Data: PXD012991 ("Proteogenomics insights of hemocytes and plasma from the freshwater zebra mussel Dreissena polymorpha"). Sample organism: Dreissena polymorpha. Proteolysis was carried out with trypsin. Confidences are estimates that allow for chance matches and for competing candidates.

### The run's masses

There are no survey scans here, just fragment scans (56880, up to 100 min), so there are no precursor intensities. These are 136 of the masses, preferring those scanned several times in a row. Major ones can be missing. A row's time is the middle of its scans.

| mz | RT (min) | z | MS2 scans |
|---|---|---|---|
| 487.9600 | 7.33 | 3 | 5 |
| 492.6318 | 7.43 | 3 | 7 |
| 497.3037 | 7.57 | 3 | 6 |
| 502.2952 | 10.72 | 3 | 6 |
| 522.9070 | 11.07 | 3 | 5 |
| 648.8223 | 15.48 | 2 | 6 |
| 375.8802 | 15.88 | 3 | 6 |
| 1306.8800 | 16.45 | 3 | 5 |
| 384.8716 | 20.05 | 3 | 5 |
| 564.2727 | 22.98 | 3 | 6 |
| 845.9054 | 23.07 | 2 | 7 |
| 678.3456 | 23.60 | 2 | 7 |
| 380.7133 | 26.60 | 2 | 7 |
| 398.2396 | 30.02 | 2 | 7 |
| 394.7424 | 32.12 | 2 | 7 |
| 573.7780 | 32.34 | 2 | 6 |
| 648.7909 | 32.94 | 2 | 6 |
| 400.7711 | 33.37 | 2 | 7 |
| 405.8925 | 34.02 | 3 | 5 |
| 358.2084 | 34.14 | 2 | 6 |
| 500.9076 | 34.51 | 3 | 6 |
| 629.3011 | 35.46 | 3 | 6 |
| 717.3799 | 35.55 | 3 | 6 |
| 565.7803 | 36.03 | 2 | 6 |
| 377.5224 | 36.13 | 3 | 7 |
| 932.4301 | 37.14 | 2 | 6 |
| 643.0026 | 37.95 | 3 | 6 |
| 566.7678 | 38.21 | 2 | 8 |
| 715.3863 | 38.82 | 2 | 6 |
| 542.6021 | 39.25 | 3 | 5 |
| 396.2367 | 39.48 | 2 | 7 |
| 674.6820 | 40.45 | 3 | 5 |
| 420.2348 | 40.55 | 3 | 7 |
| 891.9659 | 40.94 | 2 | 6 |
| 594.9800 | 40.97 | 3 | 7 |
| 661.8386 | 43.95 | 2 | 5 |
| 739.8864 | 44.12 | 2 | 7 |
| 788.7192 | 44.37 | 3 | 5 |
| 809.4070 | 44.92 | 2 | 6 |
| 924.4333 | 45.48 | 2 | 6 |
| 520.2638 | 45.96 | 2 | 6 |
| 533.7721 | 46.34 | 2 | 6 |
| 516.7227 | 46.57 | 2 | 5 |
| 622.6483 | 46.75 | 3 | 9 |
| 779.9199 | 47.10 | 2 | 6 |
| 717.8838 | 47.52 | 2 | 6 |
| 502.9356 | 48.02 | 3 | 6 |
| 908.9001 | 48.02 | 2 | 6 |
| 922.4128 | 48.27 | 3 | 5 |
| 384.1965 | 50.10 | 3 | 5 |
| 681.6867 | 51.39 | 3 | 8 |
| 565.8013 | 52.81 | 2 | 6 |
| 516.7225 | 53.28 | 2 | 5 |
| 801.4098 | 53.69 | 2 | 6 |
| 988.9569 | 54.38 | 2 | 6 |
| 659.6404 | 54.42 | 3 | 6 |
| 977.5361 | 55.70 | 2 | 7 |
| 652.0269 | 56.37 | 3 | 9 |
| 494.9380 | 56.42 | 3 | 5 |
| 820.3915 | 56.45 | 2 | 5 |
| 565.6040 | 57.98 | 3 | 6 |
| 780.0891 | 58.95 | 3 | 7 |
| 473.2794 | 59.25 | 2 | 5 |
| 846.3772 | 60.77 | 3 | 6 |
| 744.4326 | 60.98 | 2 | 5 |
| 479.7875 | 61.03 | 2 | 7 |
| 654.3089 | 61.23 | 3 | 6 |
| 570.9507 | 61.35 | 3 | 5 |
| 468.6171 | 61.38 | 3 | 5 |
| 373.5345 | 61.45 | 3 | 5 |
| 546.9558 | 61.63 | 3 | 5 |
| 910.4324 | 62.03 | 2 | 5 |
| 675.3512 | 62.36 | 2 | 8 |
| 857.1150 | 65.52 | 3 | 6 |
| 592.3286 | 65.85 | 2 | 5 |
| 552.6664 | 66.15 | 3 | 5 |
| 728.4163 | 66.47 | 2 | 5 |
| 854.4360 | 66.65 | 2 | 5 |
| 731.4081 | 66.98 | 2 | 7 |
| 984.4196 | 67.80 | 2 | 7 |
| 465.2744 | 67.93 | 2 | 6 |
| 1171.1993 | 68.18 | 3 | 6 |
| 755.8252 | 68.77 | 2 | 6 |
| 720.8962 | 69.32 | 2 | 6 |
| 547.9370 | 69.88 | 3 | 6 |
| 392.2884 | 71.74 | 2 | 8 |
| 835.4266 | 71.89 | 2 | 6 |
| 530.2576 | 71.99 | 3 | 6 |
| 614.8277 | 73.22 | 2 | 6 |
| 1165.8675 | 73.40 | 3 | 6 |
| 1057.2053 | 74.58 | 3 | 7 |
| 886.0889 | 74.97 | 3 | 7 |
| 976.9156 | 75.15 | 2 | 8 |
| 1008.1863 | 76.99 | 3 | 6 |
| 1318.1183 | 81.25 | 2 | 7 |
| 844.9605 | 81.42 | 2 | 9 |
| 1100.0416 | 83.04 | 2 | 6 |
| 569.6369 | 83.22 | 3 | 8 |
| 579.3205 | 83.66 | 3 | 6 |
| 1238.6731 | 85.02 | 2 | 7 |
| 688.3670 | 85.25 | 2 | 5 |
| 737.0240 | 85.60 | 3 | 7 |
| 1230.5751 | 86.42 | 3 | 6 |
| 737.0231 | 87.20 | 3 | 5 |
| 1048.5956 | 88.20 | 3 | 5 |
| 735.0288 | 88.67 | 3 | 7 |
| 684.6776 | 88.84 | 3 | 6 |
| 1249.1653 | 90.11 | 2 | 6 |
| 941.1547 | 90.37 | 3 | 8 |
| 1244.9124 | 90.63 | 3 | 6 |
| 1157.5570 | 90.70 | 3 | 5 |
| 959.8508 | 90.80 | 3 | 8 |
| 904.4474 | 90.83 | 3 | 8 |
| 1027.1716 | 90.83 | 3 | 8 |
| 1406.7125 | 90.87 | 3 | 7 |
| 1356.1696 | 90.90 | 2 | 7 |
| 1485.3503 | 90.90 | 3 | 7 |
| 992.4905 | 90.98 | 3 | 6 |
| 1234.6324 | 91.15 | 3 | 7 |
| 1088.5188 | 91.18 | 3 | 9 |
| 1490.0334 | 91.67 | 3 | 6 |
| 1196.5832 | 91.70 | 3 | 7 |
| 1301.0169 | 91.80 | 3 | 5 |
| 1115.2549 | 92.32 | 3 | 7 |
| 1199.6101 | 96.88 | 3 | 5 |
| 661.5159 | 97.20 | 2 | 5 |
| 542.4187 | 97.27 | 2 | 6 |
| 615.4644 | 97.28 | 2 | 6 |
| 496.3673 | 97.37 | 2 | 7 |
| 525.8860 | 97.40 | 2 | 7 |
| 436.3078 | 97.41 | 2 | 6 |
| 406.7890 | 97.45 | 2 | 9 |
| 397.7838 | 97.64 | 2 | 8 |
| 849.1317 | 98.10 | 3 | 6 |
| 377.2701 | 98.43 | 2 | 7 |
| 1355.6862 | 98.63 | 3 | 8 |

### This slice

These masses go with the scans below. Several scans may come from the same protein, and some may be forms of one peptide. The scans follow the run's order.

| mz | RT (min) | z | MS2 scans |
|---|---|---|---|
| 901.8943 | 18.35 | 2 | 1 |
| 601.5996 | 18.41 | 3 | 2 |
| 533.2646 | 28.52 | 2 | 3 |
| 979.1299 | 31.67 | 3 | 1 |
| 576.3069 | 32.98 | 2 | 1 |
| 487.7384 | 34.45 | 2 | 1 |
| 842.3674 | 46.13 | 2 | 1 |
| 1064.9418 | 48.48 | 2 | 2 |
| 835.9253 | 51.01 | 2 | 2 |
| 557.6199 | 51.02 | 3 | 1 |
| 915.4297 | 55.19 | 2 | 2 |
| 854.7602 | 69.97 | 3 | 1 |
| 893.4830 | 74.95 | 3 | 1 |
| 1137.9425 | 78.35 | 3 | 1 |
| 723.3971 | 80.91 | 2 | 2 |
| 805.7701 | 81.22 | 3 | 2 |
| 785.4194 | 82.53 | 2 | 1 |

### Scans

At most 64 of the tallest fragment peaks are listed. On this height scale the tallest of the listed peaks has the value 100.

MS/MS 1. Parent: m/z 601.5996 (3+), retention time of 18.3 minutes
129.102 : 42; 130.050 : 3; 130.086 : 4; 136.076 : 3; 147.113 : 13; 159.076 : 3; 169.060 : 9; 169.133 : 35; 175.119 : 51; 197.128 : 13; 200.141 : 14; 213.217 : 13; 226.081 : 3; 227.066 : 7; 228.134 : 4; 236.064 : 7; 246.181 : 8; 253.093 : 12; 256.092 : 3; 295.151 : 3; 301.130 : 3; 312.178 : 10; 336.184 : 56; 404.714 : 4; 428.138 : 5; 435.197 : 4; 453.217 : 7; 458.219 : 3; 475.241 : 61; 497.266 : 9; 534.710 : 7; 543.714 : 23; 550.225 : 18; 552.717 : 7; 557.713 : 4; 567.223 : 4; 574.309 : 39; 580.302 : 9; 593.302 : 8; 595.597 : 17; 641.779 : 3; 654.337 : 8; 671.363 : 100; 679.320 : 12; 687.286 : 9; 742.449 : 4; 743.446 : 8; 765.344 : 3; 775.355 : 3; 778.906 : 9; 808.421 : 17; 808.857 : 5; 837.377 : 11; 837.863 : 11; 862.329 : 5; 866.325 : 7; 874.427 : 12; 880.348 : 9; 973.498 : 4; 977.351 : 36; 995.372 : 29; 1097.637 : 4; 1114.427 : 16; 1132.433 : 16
Peak assignments: 136.076 is Y immonium | 159.076 is a2 | 169.060 is b2-H2O | 169.133 is internal PV-CO | 175.119 is y1 | 197.128 is internal PV | 253.093 is internal DH | 256.092 is b3-H2O | 295.151 is y2-NH3 | 301.130 is internal YH | 312.178 is y2 | 336.184 is y5^2 | 404.714 is y6^2 | 428.138 is b5-H2O | 435.197 is internal DYR | 453.217 is y7-H2O^2 | 458.219 is y3-NH3 | 475.241 is y3 | 550.225 is internal DYRD | 557.713 is b10-H2O^2 | 574.309 is y4 | 595.597 is prec-H2O^3 | 654.337 is y5-NH3 | 671.363 is y5 | 679.320 is y10^2 | 765.344 is y12^2 | 808.421 is y6 | 808.857 is y13^2 | 837.377 is y14^2 | 862.329 is b8-H2O | 880.348 is b8 | 977.351 is b9-H2O | 995.372 is b9 | 1114.427 is b10-H2O | 1132.433 is b10
Best match: EGSGDYRDDHPVYHR
Probability: 0.99
Protein: Alpha-2-macroglobulin domain-containing protein (DPMN_187017, A0A9D4DPQ8)

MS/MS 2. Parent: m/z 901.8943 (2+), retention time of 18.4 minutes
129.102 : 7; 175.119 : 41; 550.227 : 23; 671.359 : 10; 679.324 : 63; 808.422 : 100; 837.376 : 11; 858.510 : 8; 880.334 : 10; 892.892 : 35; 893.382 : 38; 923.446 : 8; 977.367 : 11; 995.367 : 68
The same neutral mass as scan 1, at another charge and at about the same time. The peaks in common include scan 1's b8, b9, y1, y5, y6, y10^2 and y14^2.
Peak assignments: 175.119 is y1 | 550.227 is internal DYRD | 671.359 is y5 | 679.324 is y10^2 | 808.422 is y6 | 837.376 is y14^2 | 880.334 is b8 | 892.892 is prec-H2O^2 | 893.382 is prec-NH3^2 | 923.446 is y7 | 977.367 is b9-H2O | 995.367 is b9
Best match: EGSGDYRDDHPVYHR
Probability: 0.90
Protein: Alpha-2-macroglobulin domain-containing protein (DPMN_187017, A0A9D4DPQ8)

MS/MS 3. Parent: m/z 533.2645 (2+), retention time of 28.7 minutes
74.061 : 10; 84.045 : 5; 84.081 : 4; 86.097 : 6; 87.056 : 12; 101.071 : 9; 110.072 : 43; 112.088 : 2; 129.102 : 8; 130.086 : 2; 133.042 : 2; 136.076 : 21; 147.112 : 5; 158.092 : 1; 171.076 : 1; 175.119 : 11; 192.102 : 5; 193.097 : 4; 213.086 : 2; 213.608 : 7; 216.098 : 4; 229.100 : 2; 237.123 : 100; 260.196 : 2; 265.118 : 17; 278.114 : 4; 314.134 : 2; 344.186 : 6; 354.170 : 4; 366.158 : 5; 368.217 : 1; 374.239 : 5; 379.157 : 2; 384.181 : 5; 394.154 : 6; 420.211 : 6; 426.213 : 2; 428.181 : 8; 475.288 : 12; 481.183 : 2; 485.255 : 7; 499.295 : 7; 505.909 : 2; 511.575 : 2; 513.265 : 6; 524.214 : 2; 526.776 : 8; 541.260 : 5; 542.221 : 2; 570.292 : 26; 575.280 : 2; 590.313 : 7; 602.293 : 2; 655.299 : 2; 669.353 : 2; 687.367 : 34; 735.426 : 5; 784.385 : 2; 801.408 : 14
Peak assignments: 74.061 is a1 | 84.081 is K-NH3 immonium | 86.097 is L/I immonium | 87.056 is N immonium | 129.102 is y1-H2O | 130.086 is y1-NH3 | 136.076 is Y immonium | 147.112 is y1 | 213.086 is internal PD | 216.098 is internal TN | 237.123 is a2 | 260.196 is y2 | 265.118 is b2 | 278.114 is internal YN | 314.134 is internal PDT | 344.186 is y6^2 | 374.239 is y3 | 379.157 is b3 | 475.288 is y4 | 541.260 is internal PDTNL | 590.313 is y5 | 669.353 is y6-H2O | 687.367 is y6 | 784.385 is y7-NH3 | 801.408 is y7
Best match: TYNPDTNLK
Probability: 0.99
Protein: Alpha-2-macroglobulin domain-containing protein (DPMN_187017, A0A9D4DPQ8)

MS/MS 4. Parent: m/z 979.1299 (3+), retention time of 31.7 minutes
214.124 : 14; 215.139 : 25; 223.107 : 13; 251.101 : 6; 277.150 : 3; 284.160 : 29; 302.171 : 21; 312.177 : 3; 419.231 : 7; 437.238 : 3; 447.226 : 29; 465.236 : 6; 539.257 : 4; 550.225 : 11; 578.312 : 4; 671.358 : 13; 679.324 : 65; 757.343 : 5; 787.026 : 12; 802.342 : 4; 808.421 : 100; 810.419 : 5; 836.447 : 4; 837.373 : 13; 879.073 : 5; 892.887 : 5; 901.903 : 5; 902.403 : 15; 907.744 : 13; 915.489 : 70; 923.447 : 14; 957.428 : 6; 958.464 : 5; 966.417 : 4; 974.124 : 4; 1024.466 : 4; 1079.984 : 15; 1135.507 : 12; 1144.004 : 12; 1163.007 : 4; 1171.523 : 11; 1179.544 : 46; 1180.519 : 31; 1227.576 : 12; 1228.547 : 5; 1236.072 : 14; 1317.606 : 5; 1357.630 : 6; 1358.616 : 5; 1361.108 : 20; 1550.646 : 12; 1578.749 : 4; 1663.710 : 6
Relative to scan 1, this peptide measures about 1132.59 Da heavier. The peaks in common include that scan's y2, y5, y6, y10^2 and y14^2.
Peak assignments: 215.139 is b2 | 223.107 is internal SY-CO | 251.101 is internal SY | 284.160 is b3-H2O | 302.171 is b3 | 312.177 is y2 | 437.238 is a4 | 447.226 is b4-H2O | 465.236 is b4 | 550.225 is internal DYRD | 578.312 is b5 | 671.358 is y5 | 679.324 is y10^2 | 808.421 is y6 | 837.373 is y14^2 | 892.887 is y15-H2O^2 | 901.903 is y15^2 | 923.447 is y7 | 957.428 is y16-NH3^2 | 1079.984 is y18^2 | 1135.507 is y19-NH3^2 | 1144.004 is y19^2 | 1179.544 is y20^2 | 1227.576 is y21-NH3^2 | 1236.072 is y21^2 | 1317.606 is y22^2 | 1357.630 is y10 | 1361.108 is y23^2 | 1578.749 is b15
Best match: TLSYIAQNNKEGSGDYRDDHPVYHR
Probability: 0.99
Protein: Alpha-2-macroglobulin domain-containing protein (DPMN_187017, A0A9D4DPQ8)

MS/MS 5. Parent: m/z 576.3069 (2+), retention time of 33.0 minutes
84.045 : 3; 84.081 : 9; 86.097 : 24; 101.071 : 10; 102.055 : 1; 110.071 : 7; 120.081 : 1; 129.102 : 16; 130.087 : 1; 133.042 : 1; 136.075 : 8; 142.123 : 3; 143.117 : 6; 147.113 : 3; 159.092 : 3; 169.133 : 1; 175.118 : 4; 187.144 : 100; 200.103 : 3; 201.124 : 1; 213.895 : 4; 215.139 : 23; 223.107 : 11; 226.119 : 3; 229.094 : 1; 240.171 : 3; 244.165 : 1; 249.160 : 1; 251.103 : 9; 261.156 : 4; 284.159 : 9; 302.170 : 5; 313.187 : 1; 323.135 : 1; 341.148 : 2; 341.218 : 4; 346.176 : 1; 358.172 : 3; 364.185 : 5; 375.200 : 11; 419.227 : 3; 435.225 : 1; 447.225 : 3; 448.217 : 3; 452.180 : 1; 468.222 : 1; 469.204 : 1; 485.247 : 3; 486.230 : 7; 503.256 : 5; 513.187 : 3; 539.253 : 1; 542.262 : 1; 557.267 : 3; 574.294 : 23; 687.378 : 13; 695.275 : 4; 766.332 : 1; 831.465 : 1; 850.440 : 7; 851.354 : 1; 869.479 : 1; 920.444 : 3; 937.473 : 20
Peak assignments: 84.045 is Q-NH3 immonium | 84.081 is K-NH3 immonium | 86.097 is L/I immonium | 101.071 is Q immonium | 129.102 is y1-H2O | 130.087 is y1-NH3 | 136.075 is Y immonium | 147.113 is y1 | 187.144 is a2 | 200.103 is internal AQ | 201.124 is internal LS | 215.139 is b2 | 223.107 is internal SY-CO | 229.094 is internal NN | 251.103 is internal SY | 261.156 is y2 | 284.159 is b3-H2O | 302.170 is b3 | 313.187 is internal IAQ | 346.176 is internal LSY-H2O | 358.172 is y3-NH3 | 364.185 is internal LSY | 375.200 is y3 | 435.225 is internal SYIA | 447.225 is b4-H2O | 485.247 is y4-H2O | 486.230 is y4-NH3 | 503.256 is y4 | 557.267 is y5-NH3 | 574.294 is y5 | 687.378 is y6 | 850.440 is y7 | 920.444 is y8-NH3 | 937.473 is y8
Best match: TLSYIAQNNK
Probability: 0.99
Protein: Alpha-2-macroglobulin domain-containing protein (DPMN_187017, A0A9D4DPQ8)
Probably mixed in: HGASC(cam)PVGLGVSC(cam)SADR [z=3] - 175.118 is y1 | 448.217 is y4 | 513.187 is b5 | 695.275 is y6 | 766.332 is b8

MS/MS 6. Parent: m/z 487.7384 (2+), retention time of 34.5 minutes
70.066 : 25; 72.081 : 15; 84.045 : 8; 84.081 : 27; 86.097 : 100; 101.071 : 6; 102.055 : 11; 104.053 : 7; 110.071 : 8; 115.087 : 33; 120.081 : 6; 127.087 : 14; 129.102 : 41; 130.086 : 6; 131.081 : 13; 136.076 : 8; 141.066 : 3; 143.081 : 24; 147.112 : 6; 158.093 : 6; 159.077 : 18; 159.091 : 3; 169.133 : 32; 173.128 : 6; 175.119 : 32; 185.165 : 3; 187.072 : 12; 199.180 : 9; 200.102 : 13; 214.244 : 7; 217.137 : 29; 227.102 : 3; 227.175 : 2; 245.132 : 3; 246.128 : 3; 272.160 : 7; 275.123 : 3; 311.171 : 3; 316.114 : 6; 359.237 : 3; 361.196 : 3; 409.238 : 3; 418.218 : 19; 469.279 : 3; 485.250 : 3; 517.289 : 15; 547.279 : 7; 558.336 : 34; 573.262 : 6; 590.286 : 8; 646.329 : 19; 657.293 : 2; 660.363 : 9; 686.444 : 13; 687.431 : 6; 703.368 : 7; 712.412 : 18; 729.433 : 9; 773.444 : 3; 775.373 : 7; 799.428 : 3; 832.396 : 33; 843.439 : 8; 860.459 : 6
Peak assignments: 72.081 is V immonium | 84.045 is E-H2O immonium | 102.055 is E immonium | 115.087 is a2 | 143.081 is b2 | 158.093 is y1-NH3 | 159.091 is W immonium | 175.119 is y1 | 200.102 is b3 | 316.114 is internal GEE | 361.196 is y2 | 418.218 is y3 | 517.289 is y4 | 646.329 is y5 | 775.373 is y6 | 832.396 is y7
Best match: AAGEEVGWR
Probability: 0.99
Protein: CAAX prenyl protease 2/Lysostaphin resistance protein A-like domain-containing protein (DPMN_180265, A0A9D4EI83)

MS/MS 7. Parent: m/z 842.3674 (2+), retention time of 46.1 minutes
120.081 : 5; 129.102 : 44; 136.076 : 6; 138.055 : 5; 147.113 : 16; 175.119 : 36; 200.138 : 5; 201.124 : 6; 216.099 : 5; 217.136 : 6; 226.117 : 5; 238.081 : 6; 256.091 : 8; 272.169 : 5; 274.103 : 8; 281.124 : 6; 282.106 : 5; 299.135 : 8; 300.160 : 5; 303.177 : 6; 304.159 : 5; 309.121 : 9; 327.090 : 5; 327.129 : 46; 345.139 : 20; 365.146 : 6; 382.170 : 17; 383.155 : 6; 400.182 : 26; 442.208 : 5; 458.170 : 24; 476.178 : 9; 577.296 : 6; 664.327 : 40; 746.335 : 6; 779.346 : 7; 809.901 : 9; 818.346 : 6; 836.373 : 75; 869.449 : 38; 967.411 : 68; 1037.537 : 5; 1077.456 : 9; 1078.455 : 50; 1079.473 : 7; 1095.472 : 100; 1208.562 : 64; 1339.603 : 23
Peak assignments: 175.119 is y1 | 216.099 is internal GSA | 256.091 is b3-H2O | 274.103 is b3 | 304.159 is y2 | 327.129 is b4-H2O | 345.139 is b4 | 458.170 is b5-H2O | 476.178 is b5 | 577.296 is y5 | 664.327 is y6 | 779.346 is y7 | 836.373 is y8 | 967.411 is y9 | 1077.456 is y10-H2O | 1078.455 is y10-NH3 | 1095.472 is y10 | 1208.562 is y11 | 1339.603 is y12
Best match: EGSAMIQMGDSSSVER
Probability: 0.99
Protein: RRM domain-containing protein (DPMN_095701, A0A9D4L8E1)

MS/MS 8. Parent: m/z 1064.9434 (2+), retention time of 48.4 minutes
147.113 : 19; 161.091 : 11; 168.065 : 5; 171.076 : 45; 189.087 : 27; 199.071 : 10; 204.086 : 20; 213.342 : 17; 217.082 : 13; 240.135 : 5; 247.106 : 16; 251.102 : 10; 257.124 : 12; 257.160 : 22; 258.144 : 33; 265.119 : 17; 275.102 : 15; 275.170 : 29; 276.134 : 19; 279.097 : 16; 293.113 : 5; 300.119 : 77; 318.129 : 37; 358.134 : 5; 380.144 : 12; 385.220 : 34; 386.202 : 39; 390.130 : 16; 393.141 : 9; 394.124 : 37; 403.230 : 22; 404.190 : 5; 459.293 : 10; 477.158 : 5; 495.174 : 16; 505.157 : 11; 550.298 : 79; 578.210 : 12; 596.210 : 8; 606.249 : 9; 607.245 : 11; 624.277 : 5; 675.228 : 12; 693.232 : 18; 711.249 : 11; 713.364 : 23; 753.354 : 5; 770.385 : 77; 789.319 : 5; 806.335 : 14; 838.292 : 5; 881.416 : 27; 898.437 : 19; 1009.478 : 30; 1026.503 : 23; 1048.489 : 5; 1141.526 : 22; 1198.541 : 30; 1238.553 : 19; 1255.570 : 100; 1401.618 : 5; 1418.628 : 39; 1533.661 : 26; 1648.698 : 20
Peak assignments: 147.113 is y1 | 161.091 is a2 | 171.076 is b2-H2O | 189.087 is b2 | 199.071 is internal SE-H2O | 217.082 is internal SE | 251.102 is internal YD-CO | 257.124 is internal QQ | 257.160 is y2-H2O | 258.144 is y2-NH3 | 265.119 is internal EY-CO | 275.102 is internal EY-H2O | 275.170 is y2 | 276.134 is internal FQ | 279.097 is internal YD | 293.113 is internal EY | 300.119 is b3-H2O | 318.129 is b3 | 358.134 is internal GGDQ | 380.144 is internal SEY | 385.220 is y3-H2O | 386.202 is y3-NH3 | 393.141 is internal DYGG | 394.124 is internal YDD | 403.230 is y3 | 404.190 is internal FQQ | 495.174 is internal SEYD | 550.298 is y4 | 578.210 is b5-H2O | 596.210 is b5 | 693.232 is b6-H2O | 711.249 is b6 | 713.364 is y5 | 753.354 is y6-NH3 | 770.385 is y6 | 881.416 is y7-NH3 | 898.437 is y7 | 1009.478 is y8-NH3 | 1026.503 is y8 | 1141.526 is y9 | 1198.541 is y10 | 1238.553 is y11-NH3 | 1255.570 is y11 | 1401.618 is y12-NH3 | 1418.628 is y12 | 1533.661 is y13 | 1648.698 is y14
Best match: TSEYDDYGGDQQGYFQQK
Probability: 0.99
Protein: RRM domain-containing protein (DPMN_095701, A0A9D4L8E1)

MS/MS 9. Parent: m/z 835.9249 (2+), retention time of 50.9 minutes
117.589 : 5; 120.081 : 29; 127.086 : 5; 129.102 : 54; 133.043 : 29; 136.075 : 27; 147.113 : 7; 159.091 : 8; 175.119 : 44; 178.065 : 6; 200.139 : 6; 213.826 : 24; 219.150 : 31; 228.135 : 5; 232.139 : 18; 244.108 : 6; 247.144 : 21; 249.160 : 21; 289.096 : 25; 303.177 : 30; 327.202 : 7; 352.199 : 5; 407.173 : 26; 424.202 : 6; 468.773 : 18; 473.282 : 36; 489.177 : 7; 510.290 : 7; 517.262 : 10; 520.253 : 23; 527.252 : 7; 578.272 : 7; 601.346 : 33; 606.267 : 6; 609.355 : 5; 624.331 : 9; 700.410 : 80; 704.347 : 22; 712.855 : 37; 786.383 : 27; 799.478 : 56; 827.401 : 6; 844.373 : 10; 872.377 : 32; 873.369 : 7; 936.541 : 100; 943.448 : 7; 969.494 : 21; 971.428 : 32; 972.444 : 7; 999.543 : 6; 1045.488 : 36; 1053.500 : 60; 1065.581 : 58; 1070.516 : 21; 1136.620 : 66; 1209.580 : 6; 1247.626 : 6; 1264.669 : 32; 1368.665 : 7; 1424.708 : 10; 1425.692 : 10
Peak assignments: 120.081 is F immonium | 133.043 is C(cam) immonium | 175.119 is y1 | 200.139 is internal VQ-CO | 219.150 is a2 | 228.135 is internal VQ | 232.139 is y2 | 247.144 is b2 | 289.096 is internal C(cam)Q | 303.177 is y3 | 327.202 is internal VVQ | 407.173 is b3 | 468.773 is y9^2 | 473.282 is y5 | 489.177 is internal C(cam)QAE | 527.252 is b9-NH3^2 | 578.272 is a5 | 601.346 is y6 | 606.267 is b5 | 624.331 is y12-NH3^2 | 700.410 is y7 | 704.347 is y13-NH3^2 | 712.855 is y13^2 | 786.383 is y14^2 | 799.478 is y8 | 827.401 is prec-NH3^2 | 844.373 is a7 | 872.377 is b7 | 936.541 is y9 | 943.448 is a8 | 971.428 is b8 | 1053.500 is b9-NH3 | 1065.581 is y10 | 1070.516 is b9 | 1136.620 is y11 | 1247.626 is y12-NH3 | 1264.669 is y12 | 1368.665 is b12 | 1424.708 is y13
Best match: VFC(cam)QAEHVVQGIAGR
Probability: 0.99
Protein: Alpha-2-macroglobulin domain-containing protein (DPMN_187017, A0A9D4DPQ8)

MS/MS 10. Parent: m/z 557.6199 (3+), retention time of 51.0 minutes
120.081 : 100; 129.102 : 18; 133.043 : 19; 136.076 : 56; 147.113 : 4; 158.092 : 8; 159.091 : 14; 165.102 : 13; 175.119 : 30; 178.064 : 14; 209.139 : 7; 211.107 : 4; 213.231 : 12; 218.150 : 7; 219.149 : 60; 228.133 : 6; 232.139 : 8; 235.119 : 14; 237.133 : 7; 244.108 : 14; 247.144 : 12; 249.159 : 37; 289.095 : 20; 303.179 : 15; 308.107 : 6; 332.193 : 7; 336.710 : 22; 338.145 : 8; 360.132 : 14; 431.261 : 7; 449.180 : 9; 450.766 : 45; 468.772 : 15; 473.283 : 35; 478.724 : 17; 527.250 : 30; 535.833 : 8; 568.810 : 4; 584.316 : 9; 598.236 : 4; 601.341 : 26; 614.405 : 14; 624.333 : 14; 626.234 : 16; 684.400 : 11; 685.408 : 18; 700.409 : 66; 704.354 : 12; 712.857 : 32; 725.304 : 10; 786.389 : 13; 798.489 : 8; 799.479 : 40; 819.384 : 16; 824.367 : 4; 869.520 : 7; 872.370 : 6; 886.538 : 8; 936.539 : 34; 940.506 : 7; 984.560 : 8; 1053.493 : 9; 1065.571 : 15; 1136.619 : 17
Same neutral mass as scan 9, at another charge and at about the same time. Shared peaks include scan 9's y7, y8, y9, y9^2, y10, y11, y13^2 and y14^2.
Peak assignments: 120.081 is F immonium | 133.043 is C(cam) immonium | 158.092 is y1-NH3 | 175.119 is y1 | 209.139 is internal HV-CO | 219.149 is a2 | 228.133 is internal VQ | 232.139 is y2 | 237.133 is internal HV | 247.144 is b2 | 289.095 is internal C(cam)Q | 303.179 is y3 | 308.107 is internal FC(cam) | 338.145 is internal AEH | 360.132 is internal C(cam)QA | 468.772 is y9^2 | 473.283 is y5 | 527.250 is b9-NH3^2 | 568.810 is y11^2 | 584.316 is y6-NH3 | 601.341 is y6 | 624.333 is y12-NH3^2 | 700.409 is y7 | 712.857 is y13^2 | 786.389 is y14^2 | 799.479 is y8 | 872.370 is b7 | 936.539 is y9 | 1053.493 is b9-NH3 | 1065.571 is y10 | 1136.619 is y11
Best match: VFC(cam)QAEHVVQGIAGR
Probability: 0.99
Protein: Alpha-2-macroglobulin domain-containing protein (DPMN_187017, A0A9D4DPQ8)

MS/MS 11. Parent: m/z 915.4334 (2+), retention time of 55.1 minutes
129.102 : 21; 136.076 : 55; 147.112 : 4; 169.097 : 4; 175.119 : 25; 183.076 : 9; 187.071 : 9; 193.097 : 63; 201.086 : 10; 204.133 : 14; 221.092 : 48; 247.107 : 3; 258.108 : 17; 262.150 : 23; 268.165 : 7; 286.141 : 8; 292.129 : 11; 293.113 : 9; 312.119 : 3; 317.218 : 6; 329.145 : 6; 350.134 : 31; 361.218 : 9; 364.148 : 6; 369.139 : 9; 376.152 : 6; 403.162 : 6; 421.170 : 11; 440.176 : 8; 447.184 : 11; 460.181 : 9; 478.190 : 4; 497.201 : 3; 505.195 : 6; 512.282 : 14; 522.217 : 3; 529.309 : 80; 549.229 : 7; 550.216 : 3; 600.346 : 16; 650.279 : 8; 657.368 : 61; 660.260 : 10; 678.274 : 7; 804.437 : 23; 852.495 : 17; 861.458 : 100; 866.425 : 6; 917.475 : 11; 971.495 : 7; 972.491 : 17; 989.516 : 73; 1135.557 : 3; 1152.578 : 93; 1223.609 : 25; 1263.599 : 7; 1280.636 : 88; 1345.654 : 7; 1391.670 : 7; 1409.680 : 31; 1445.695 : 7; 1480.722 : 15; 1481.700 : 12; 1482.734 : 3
Peak assignments: 136.076 is Y immonium | 169.097 is internal AP | 175.119 is y1 | 183.076 is internal EA-H2O | 187.071 is internal EG | 193.097 is a2 | 201.086 is internal EA | 221.092 is b2 | 258.108 is internal AEG | 262.150 is y2 | 268.165 is internal PAV | 292.129 is internal YQ | 293.113 is internal YE | 329.145 is internal AEGA | 350.134 is b3 | 361.218 is y3 | 364.148 is internal YEA | 403.162 is b4-H2O | 421.170 is b4 | 512.282 is y5-NH3 | 522.217 is a5 | 529.309 is y5 | 550.216 is b5 | 600.346 is y6 | 650.279 is a7 | 657.368 is y7 | 660.260 is b7-H2O | 678.274 is b7 | 804.437 is y8 | 861.458 is y9 | 971.495 is y10-H2O | 972.491 is y10-NH3 | 989.516 is y10 | 1135.557 is y11-NH3 | 1152.578 is y11 | 1223.609 is y12 | 1263.599 is y13-NH3 | 1280.636 is y13 | 1391.670 is y14-H2O | 1409.680 is y14 | 1480.722 is y15
Best match: GYEAEGAYQGFGAPAVSR
Probability: 0.90
Protein: RRM domain-containing protein (DPMN_095701, A0A9D4L8E1)

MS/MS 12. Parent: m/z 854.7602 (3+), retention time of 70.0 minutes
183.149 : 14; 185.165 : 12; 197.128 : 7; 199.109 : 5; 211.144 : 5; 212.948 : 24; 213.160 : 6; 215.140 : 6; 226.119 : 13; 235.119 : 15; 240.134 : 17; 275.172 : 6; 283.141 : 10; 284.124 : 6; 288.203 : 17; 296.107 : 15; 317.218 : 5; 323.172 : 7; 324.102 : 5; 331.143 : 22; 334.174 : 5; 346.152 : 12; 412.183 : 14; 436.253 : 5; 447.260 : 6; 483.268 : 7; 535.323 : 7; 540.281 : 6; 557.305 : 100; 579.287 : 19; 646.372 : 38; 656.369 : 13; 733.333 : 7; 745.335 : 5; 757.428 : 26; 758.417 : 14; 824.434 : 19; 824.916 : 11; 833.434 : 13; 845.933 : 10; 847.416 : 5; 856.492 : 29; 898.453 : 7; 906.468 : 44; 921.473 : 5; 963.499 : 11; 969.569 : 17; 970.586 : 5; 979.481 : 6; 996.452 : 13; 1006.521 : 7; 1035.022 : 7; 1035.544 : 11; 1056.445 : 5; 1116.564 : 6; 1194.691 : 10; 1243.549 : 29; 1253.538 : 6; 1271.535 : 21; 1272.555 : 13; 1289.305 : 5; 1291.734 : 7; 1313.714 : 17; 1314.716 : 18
Peak assignments: 183.149 is internal LP-CO | 185.165 is internal LV-CO | 197.128 is internal VP | 211.144 is internal LP | 213.160 is internal LV | 226.119 is internal PQ | 275.172 is y3 | 283.141 is internal PAN | 296.107 is internal C(cam)Y-CO | 323.172 is internal PPQ | 324.102 is internal C(cam)Y | 331.143 is b3 | 436.253 is internal PPQL | 535.323 is internal PPQLV | 540.281 is y6-NH3 | 557.305 is y6 | 646.372 is y13^2 | 656.369 is y7 | 733.333 is b7-H2O | 757.428 is y8 | 856.492 is y9 | 906.468 is y18^2 | 969.569 is y10 | 1006.521 is y20^2 | 1035.022 is y21^2 | 1056.445 is b10 | 1116.564 is y22^2 | 1194.691 is y12 | 1253.538 is b12-H2O | 1271.535 is b12 | 1291.734 is y13
Best match: GLC(cam)YGSLPGEQSPPQLVTVPANGAK plus a sodium ion in place of a proton (+21.982 Da), site not determined
Probability: 0.90
Protein: Alpha-2-macroglobulin domain-containing protein (DPMN_187017, A0A9D4DPQ8)

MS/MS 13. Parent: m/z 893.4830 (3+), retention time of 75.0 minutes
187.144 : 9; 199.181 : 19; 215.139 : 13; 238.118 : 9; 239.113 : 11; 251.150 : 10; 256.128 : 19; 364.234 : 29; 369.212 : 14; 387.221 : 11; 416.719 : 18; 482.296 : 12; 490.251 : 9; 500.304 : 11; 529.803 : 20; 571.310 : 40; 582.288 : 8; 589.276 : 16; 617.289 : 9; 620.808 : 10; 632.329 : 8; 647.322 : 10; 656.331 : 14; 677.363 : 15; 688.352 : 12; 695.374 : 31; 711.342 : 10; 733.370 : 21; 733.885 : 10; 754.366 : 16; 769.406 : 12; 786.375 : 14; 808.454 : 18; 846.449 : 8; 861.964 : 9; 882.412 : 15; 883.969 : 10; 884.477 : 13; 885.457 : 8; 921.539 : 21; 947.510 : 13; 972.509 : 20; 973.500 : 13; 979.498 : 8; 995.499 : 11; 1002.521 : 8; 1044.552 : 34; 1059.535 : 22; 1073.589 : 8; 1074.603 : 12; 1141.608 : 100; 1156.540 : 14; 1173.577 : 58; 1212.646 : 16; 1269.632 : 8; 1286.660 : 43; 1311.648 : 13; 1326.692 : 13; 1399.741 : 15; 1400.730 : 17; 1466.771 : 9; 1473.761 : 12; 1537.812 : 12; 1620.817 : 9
Peak assignments: 187.144 is internal TI-CO | 199.181 is a2 | 215.139 is internal TI | 239.113 is internal HT | 251.150 is internal IH | 364.234 is b3 | 529.803 is b9^2 | 571.310 is y10^2 | 632.329 is y5 | 677.363 is b6-H2O | 695.374 is b6 | 733.370 is y6 | 733.885 is b12^2 | 769.406 is b13^2 | 808.454 is b7 | 846.449 is y7 | 921.539 is b8 | 947.510 is y8 | 1044.552 is y9 | 1141.608 is y10 | 1212.646 is y11 | 1326.692 is y12 | 1466.771 is b12 | 1473.761 is y13 | 1537.812 is b13 | 1620.817 is y14
Best match: IIHTTEILHFFNAPPTITEDQIK
Probability: 0.90
Protein: RRM domain-containing protein (DPMN_095701, A0A9D4L8E1)

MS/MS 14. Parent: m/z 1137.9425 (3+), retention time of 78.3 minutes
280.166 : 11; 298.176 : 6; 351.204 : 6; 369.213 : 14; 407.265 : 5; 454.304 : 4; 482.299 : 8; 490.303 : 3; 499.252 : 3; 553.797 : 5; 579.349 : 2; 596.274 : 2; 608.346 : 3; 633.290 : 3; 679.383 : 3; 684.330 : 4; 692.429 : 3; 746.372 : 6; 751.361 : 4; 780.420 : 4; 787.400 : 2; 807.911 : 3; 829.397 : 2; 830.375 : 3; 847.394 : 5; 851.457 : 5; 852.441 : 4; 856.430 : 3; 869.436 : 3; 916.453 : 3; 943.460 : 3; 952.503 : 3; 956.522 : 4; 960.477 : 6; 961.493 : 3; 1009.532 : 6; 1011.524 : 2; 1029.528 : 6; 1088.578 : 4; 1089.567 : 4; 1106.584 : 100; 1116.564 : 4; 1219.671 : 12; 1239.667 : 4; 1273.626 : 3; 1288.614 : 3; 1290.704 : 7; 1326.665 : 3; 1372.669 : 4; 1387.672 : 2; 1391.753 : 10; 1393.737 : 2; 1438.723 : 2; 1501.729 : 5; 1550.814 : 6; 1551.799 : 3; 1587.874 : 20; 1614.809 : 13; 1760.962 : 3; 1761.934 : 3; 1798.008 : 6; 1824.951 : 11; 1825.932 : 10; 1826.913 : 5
Peak assignments: 280.166 is internal PVT-H2O | 298.176 is internal PVT | 369.213 is internal PVTA | 407.265 is internal PLPV | 482.299 is internal PVTAL | 499.252 is b5 | 553.797 is y11^2 | 579.349 is internal PLPVTA | 608.346 is y5 | 679.383 is y6 | 751.361 is b14^2 | 780.420 is y7 | 807.911 is b15^2 | 851.457 is y8 | 856.430 is b16^2 | 869.436 is b9 | 952.503 is y9 | 961.493 is b18^2 | 1009.532 is y10 | 1088.578 is y11-H2O | 1089.567 is y11-NH3 | 1106.584 is y11 | 1219.671 is y12 | 1273.626 is b12 | 1290.704 is y13 | 1372.669 is b13 | 1391.753 is y14 | 1393.737 is b28-H2O^2 | 1501.729 is b14 | 1550.814 is b15-CH4SO | 1587.874 is y16 | 1614.809 is b15 | 1798.008 is y18 | 1824.951 is b17
Best match: LNVGDSPSVKM(ox)EVELPLPVTALPGTATANAYIK
Probability: 0.99
Protein: Alpha-2-macroglobulin domain-containing protein (DPMN_187017, A0A9D4DPQ8)

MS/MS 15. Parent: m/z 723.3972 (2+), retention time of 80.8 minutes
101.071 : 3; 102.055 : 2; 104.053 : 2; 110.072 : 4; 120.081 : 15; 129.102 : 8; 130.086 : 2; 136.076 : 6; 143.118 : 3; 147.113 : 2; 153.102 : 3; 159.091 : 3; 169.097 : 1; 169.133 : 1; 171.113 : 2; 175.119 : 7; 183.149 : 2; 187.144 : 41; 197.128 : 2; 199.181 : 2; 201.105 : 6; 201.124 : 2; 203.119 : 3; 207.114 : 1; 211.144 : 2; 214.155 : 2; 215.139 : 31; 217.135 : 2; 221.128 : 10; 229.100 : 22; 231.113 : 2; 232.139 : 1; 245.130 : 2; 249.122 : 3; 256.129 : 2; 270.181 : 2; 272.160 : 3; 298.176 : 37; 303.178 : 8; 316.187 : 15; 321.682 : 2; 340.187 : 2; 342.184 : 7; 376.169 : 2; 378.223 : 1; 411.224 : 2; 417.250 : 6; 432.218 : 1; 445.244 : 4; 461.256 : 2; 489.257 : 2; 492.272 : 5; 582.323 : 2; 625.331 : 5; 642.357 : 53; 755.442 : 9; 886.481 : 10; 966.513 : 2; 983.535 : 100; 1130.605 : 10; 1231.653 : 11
Peak assignments: 102.055 is E immonium | 104.053 is M immonium | 120.081 is F immonium | 175.119 is y1 | 183.149 is internal IP-CO | 187.144 is a2 | 197.128 is b2-H2O | 201.105 is internal PM-CO | 211.144 is internal IP | 215.139 is b2 | 217.135 is internal FP-CO | 221.128 is internal TF-CO | 229.100 is internal PM | 231.113 is internal TF-H2O | 232.139 is y2 | 245.130 is internal FP | 249.122 is internal TF | 298.176 is b3-H2O | 303.178 is y3 | 316.187 is b3 | 321.682 is y6^2 | 340.187 is internal PLE | 342.184 is internal PMI | 376.169 is internal FPM | 378.223 is y7^2 | 411.224 is internal PLEA | 432.218 is y4 | 445.244 is b4-H2O | 489.257 is internal FPMI | 492.272 is y9^2 | 625.331 is y6-NH3 | 642.357 is y6 | 755.442 is y7 | 886.481 is y8 | 966.513 is y9-NH3 | 983.535 is y9 | 1130.605 is y10 | 1231.653 is y11
Best match: TLTFPMIPLEAGR
Probability: 0.99
Protein: Alpha-2-macroglobulin domain-containing protein (DPMN_187017, A0A9D4DPQ8)

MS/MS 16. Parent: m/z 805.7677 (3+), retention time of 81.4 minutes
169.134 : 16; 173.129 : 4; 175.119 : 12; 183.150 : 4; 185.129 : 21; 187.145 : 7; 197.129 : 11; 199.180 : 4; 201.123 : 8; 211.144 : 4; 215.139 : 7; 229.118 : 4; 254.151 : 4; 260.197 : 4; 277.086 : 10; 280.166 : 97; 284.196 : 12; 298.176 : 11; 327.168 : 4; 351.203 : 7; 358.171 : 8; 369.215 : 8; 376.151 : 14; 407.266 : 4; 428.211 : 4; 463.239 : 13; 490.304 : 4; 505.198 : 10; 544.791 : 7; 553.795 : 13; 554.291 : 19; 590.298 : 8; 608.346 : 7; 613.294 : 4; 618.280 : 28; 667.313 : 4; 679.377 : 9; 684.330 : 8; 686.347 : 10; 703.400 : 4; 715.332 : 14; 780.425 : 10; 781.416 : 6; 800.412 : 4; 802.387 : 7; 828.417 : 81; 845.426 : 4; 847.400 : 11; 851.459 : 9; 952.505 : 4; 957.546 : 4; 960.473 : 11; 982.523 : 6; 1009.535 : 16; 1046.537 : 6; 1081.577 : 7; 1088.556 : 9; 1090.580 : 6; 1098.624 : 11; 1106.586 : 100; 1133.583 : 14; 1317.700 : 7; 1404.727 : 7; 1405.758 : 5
Against scan 14, this peptide measures about 996.52 Da lighter. Shared peaks include scan 14's y5, y6, y7, y8, y9, y10, y11 and y11^2. Shifted by that mass: that scan's b13 to 376.151 (b3 here), b14 to 505.198 (b4 here), b15 to 618.280 (b5 here), b17 to 828.417 (b7 here).
Peak assignments: 169.134 is internal PV-CO | 173.129 is internal VT-CO | 183.150 is internal LP-CO | 185.129 is internal AL | 197.129 is internal PV | 201.123 is internal VT | 211.144 is internal LP | 229.118 is internal EV | 260.197 is y2 | 277.086 is b2 | 280.166 is internal PVT-H2O | 298.176 is internal PVT | 327.168 is internal PGTA | 358.171 is internal ATAN | 369.215 is internal PVTA | 376.151 is b3 | 407.266 is internal PLPV | 428.211 is internal PGTAT | 505.198 is b4 | 544.791 is y11-H2O^2 | 553.795 is y11^2 | 608.346 is y5 | 618.280 is b5 | 679.377 is y6 | 715.332 is b6 | 780.425 is y7 | 828.417 is b7 | 851.459 is y8 | 952.505 is y9 | 1009.535 is y10 | 1106.586 is y11
Best match: M(ox)EVELPLPVTALPGTATANAYIK
Probability: 0.99
Protein: Alpha-2-macroglobulin domain-containing protein (DPMN_187017, A0A9D4DPQ8)

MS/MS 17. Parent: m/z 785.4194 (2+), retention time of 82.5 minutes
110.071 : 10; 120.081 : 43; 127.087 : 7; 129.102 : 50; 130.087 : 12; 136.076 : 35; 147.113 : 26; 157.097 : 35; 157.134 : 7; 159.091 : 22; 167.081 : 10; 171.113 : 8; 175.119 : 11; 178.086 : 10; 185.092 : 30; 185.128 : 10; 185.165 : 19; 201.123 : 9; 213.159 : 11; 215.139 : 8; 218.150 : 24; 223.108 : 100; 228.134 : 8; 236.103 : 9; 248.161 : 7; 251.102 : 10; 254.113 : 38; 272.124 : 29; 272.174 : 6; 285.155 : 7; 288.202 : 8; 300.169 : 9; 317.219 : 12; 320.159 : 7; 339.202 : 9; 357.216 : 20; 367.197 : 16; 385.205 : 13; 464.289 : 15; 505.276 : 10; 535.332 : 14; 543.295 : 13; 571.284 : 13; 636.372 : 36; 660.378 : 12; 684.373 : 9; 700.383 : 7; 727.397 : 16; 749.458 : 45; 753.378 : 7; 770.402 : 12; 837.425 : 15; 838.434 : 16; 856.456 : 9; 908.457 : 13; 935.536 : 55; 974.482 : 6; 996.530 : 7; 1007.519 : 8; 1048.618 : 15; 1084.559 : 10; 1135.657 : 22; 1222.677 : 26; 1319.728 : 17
Peak assignments: 120.081 is F immonium | 129.102 is y1-H2O | 130.087 is y1-NH3 | 136.076 is Y immonium | 147.113 is y1 | 159.091 is W immonium | 167.081 is internal PS-H2O | 171.113 is internal VA | 185.092 is internal PS | 201.123 is y2-NH3 | 215.139 is internal LT | 218.150 is y2 | 223.108 is a2 | 251.102 is b2 | 254.113 is internal PSS-H2O | 272.124 is internal PSS | 272.174 is internal LW-CO | 300.169 is internal LW | 317.219 is y3 | 320.159 is a3 | 385.205 is internal PSSL | 464.289 is y4 | 535.332 is y5 | 571.284 is internal PSSLW | 636.372 is y6 | 660.378 is y12^2 | 684.373 is internal PSSLWL | 749.458 is y7 | 935.536 is y8 | 1048.618 is y9 | 1135.657 is y10 | 1222.677 is y11 | 1319.728 is y12
Best match: SYPSSLWLTAFVAK
Probability: 0.99
Protein: Alpha-2-macroglobulin domain-containing protein (DPMN_187017, A0A9D4DPQ8)
Probably mixed in: GVQYLNEIKDSVVAGFQWATK [z=3] - 157.097 is b2 | 248.161 is y2 | 285.155 is b3 | 505.276 is y4 | 837.425 is y7 | 908.457 is y8

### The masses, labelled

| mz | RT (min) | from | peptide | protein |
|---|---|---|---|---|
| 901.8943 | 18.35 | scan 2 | EGSGDYRDDHPVYHR | Alpha-2-macroglobulin domain-containing protein (A0A9D4DPQ8) |
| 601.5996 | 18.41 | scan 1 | EGSGDYRDDHPVYHR | Alpha-2-macroglobulin domain-containing protein (A0A9D4DPQ8) |
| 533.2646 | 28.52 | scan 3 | TYNPDTNLK | Alpha-2-macroglobulin domain-containing protein (A0A9D4DPQ8) |
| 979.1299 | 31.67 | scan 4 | TLSYIAQNNKEGSGDYRDDHPVYHR | Alpha-2-macroglobulin domain-containing protein (A0A9D4DPQ8) |
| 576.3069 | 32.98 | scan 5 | TLSYIAQNNK | Alpha-2-macroglobulin domain-containing protein (A0A9D4DPQ8) |
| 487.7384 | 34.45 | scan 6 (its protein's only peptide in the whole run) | AAGEEVGWR | CAAX prenyl protease 2/Lysostaphin resistance protein A-like domain-containing protein (A0A9D4EI83) (rests on one peptide) |
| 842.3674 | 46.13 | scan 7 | EGSAMIQMGDSSSVER | RRM domain-containing protein (A0A9D4L8E1) |
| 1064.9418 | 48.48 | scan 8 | TSEYDDYGGDQQGYFQQK | RRM domain-containing protein (A0A9D4L8E1) |
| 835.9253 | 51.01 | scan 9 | VFC(cam)QAEHVVQGIAGR | Alpha-2-macroglobulin domain-containing protein (A0A9D4DPQ8) |
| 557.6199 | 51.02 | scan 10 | VFC(cam)QAEHVVQGIAGR | Alpha-2-macroglobulin domain-containing protein (A0A9D4DPQ8) |
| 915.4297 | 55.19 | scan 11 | GYEAEGAYQGFGAPAVSR | RRM domain-containing protein (A0A9D4L8E1) |
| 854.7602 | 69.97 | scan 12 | GLC(cam)YGSLPGEQSPPQLVTVPANGAK with a sodium ion in place of a proton (+21.982 Da); the site is not settled | Alpha-2-macroglobulin domain-containing protein (A0A9D4DPQ8) |
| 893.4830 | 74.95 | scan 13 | IIHTTEILHFFNAPPTITEDQIK | RRM domain-containing protein (A0A9D4L8E1) |
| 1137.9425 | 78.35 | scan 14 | LNVGDSPSVKM(ox)EVELPLPVTALPGTATANAYIK | Alpha-2-macroglobulin domain-containing protein (A0A9D4DPQ8) |
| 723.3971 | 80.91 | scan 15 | TLTFPMIPLEAGR | Alpha-2-macroglobulin domain-containing protein (A0A9D4DPQ8) |
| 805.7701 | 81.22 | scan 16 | M(ox)EVELPLPVTALPGTATANAYIK | Alpha-2-macroglobulin domain-containing protein (A0A9D4DPQ8) |
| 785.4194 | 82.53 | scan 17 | SYPSSLWLTAFVAK | Alpha-2-macroglobulin domain-containing protein (A0A9D4DPQ8) |

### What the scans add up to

- Scans 1, 2, 3, 4, 5, 9, 10, 12, 14, 15, 16 and 17: 10 peptides of Alpha-2-macroglobulin domain-containing protein (DPMN_187017, A0A9D4DPQ8). These scans cover residues 468-505, 567-599, 683-711, 717-741 and 905-913 of its 946 residues.
- Scans 7, 8, 11 and 13: 4 peptides of RRM domain-containing protein (DPMN_095701, A0A9D4L8E1). These scans cover residues 47-82, 185-200 and 263-285 of its 358 residues.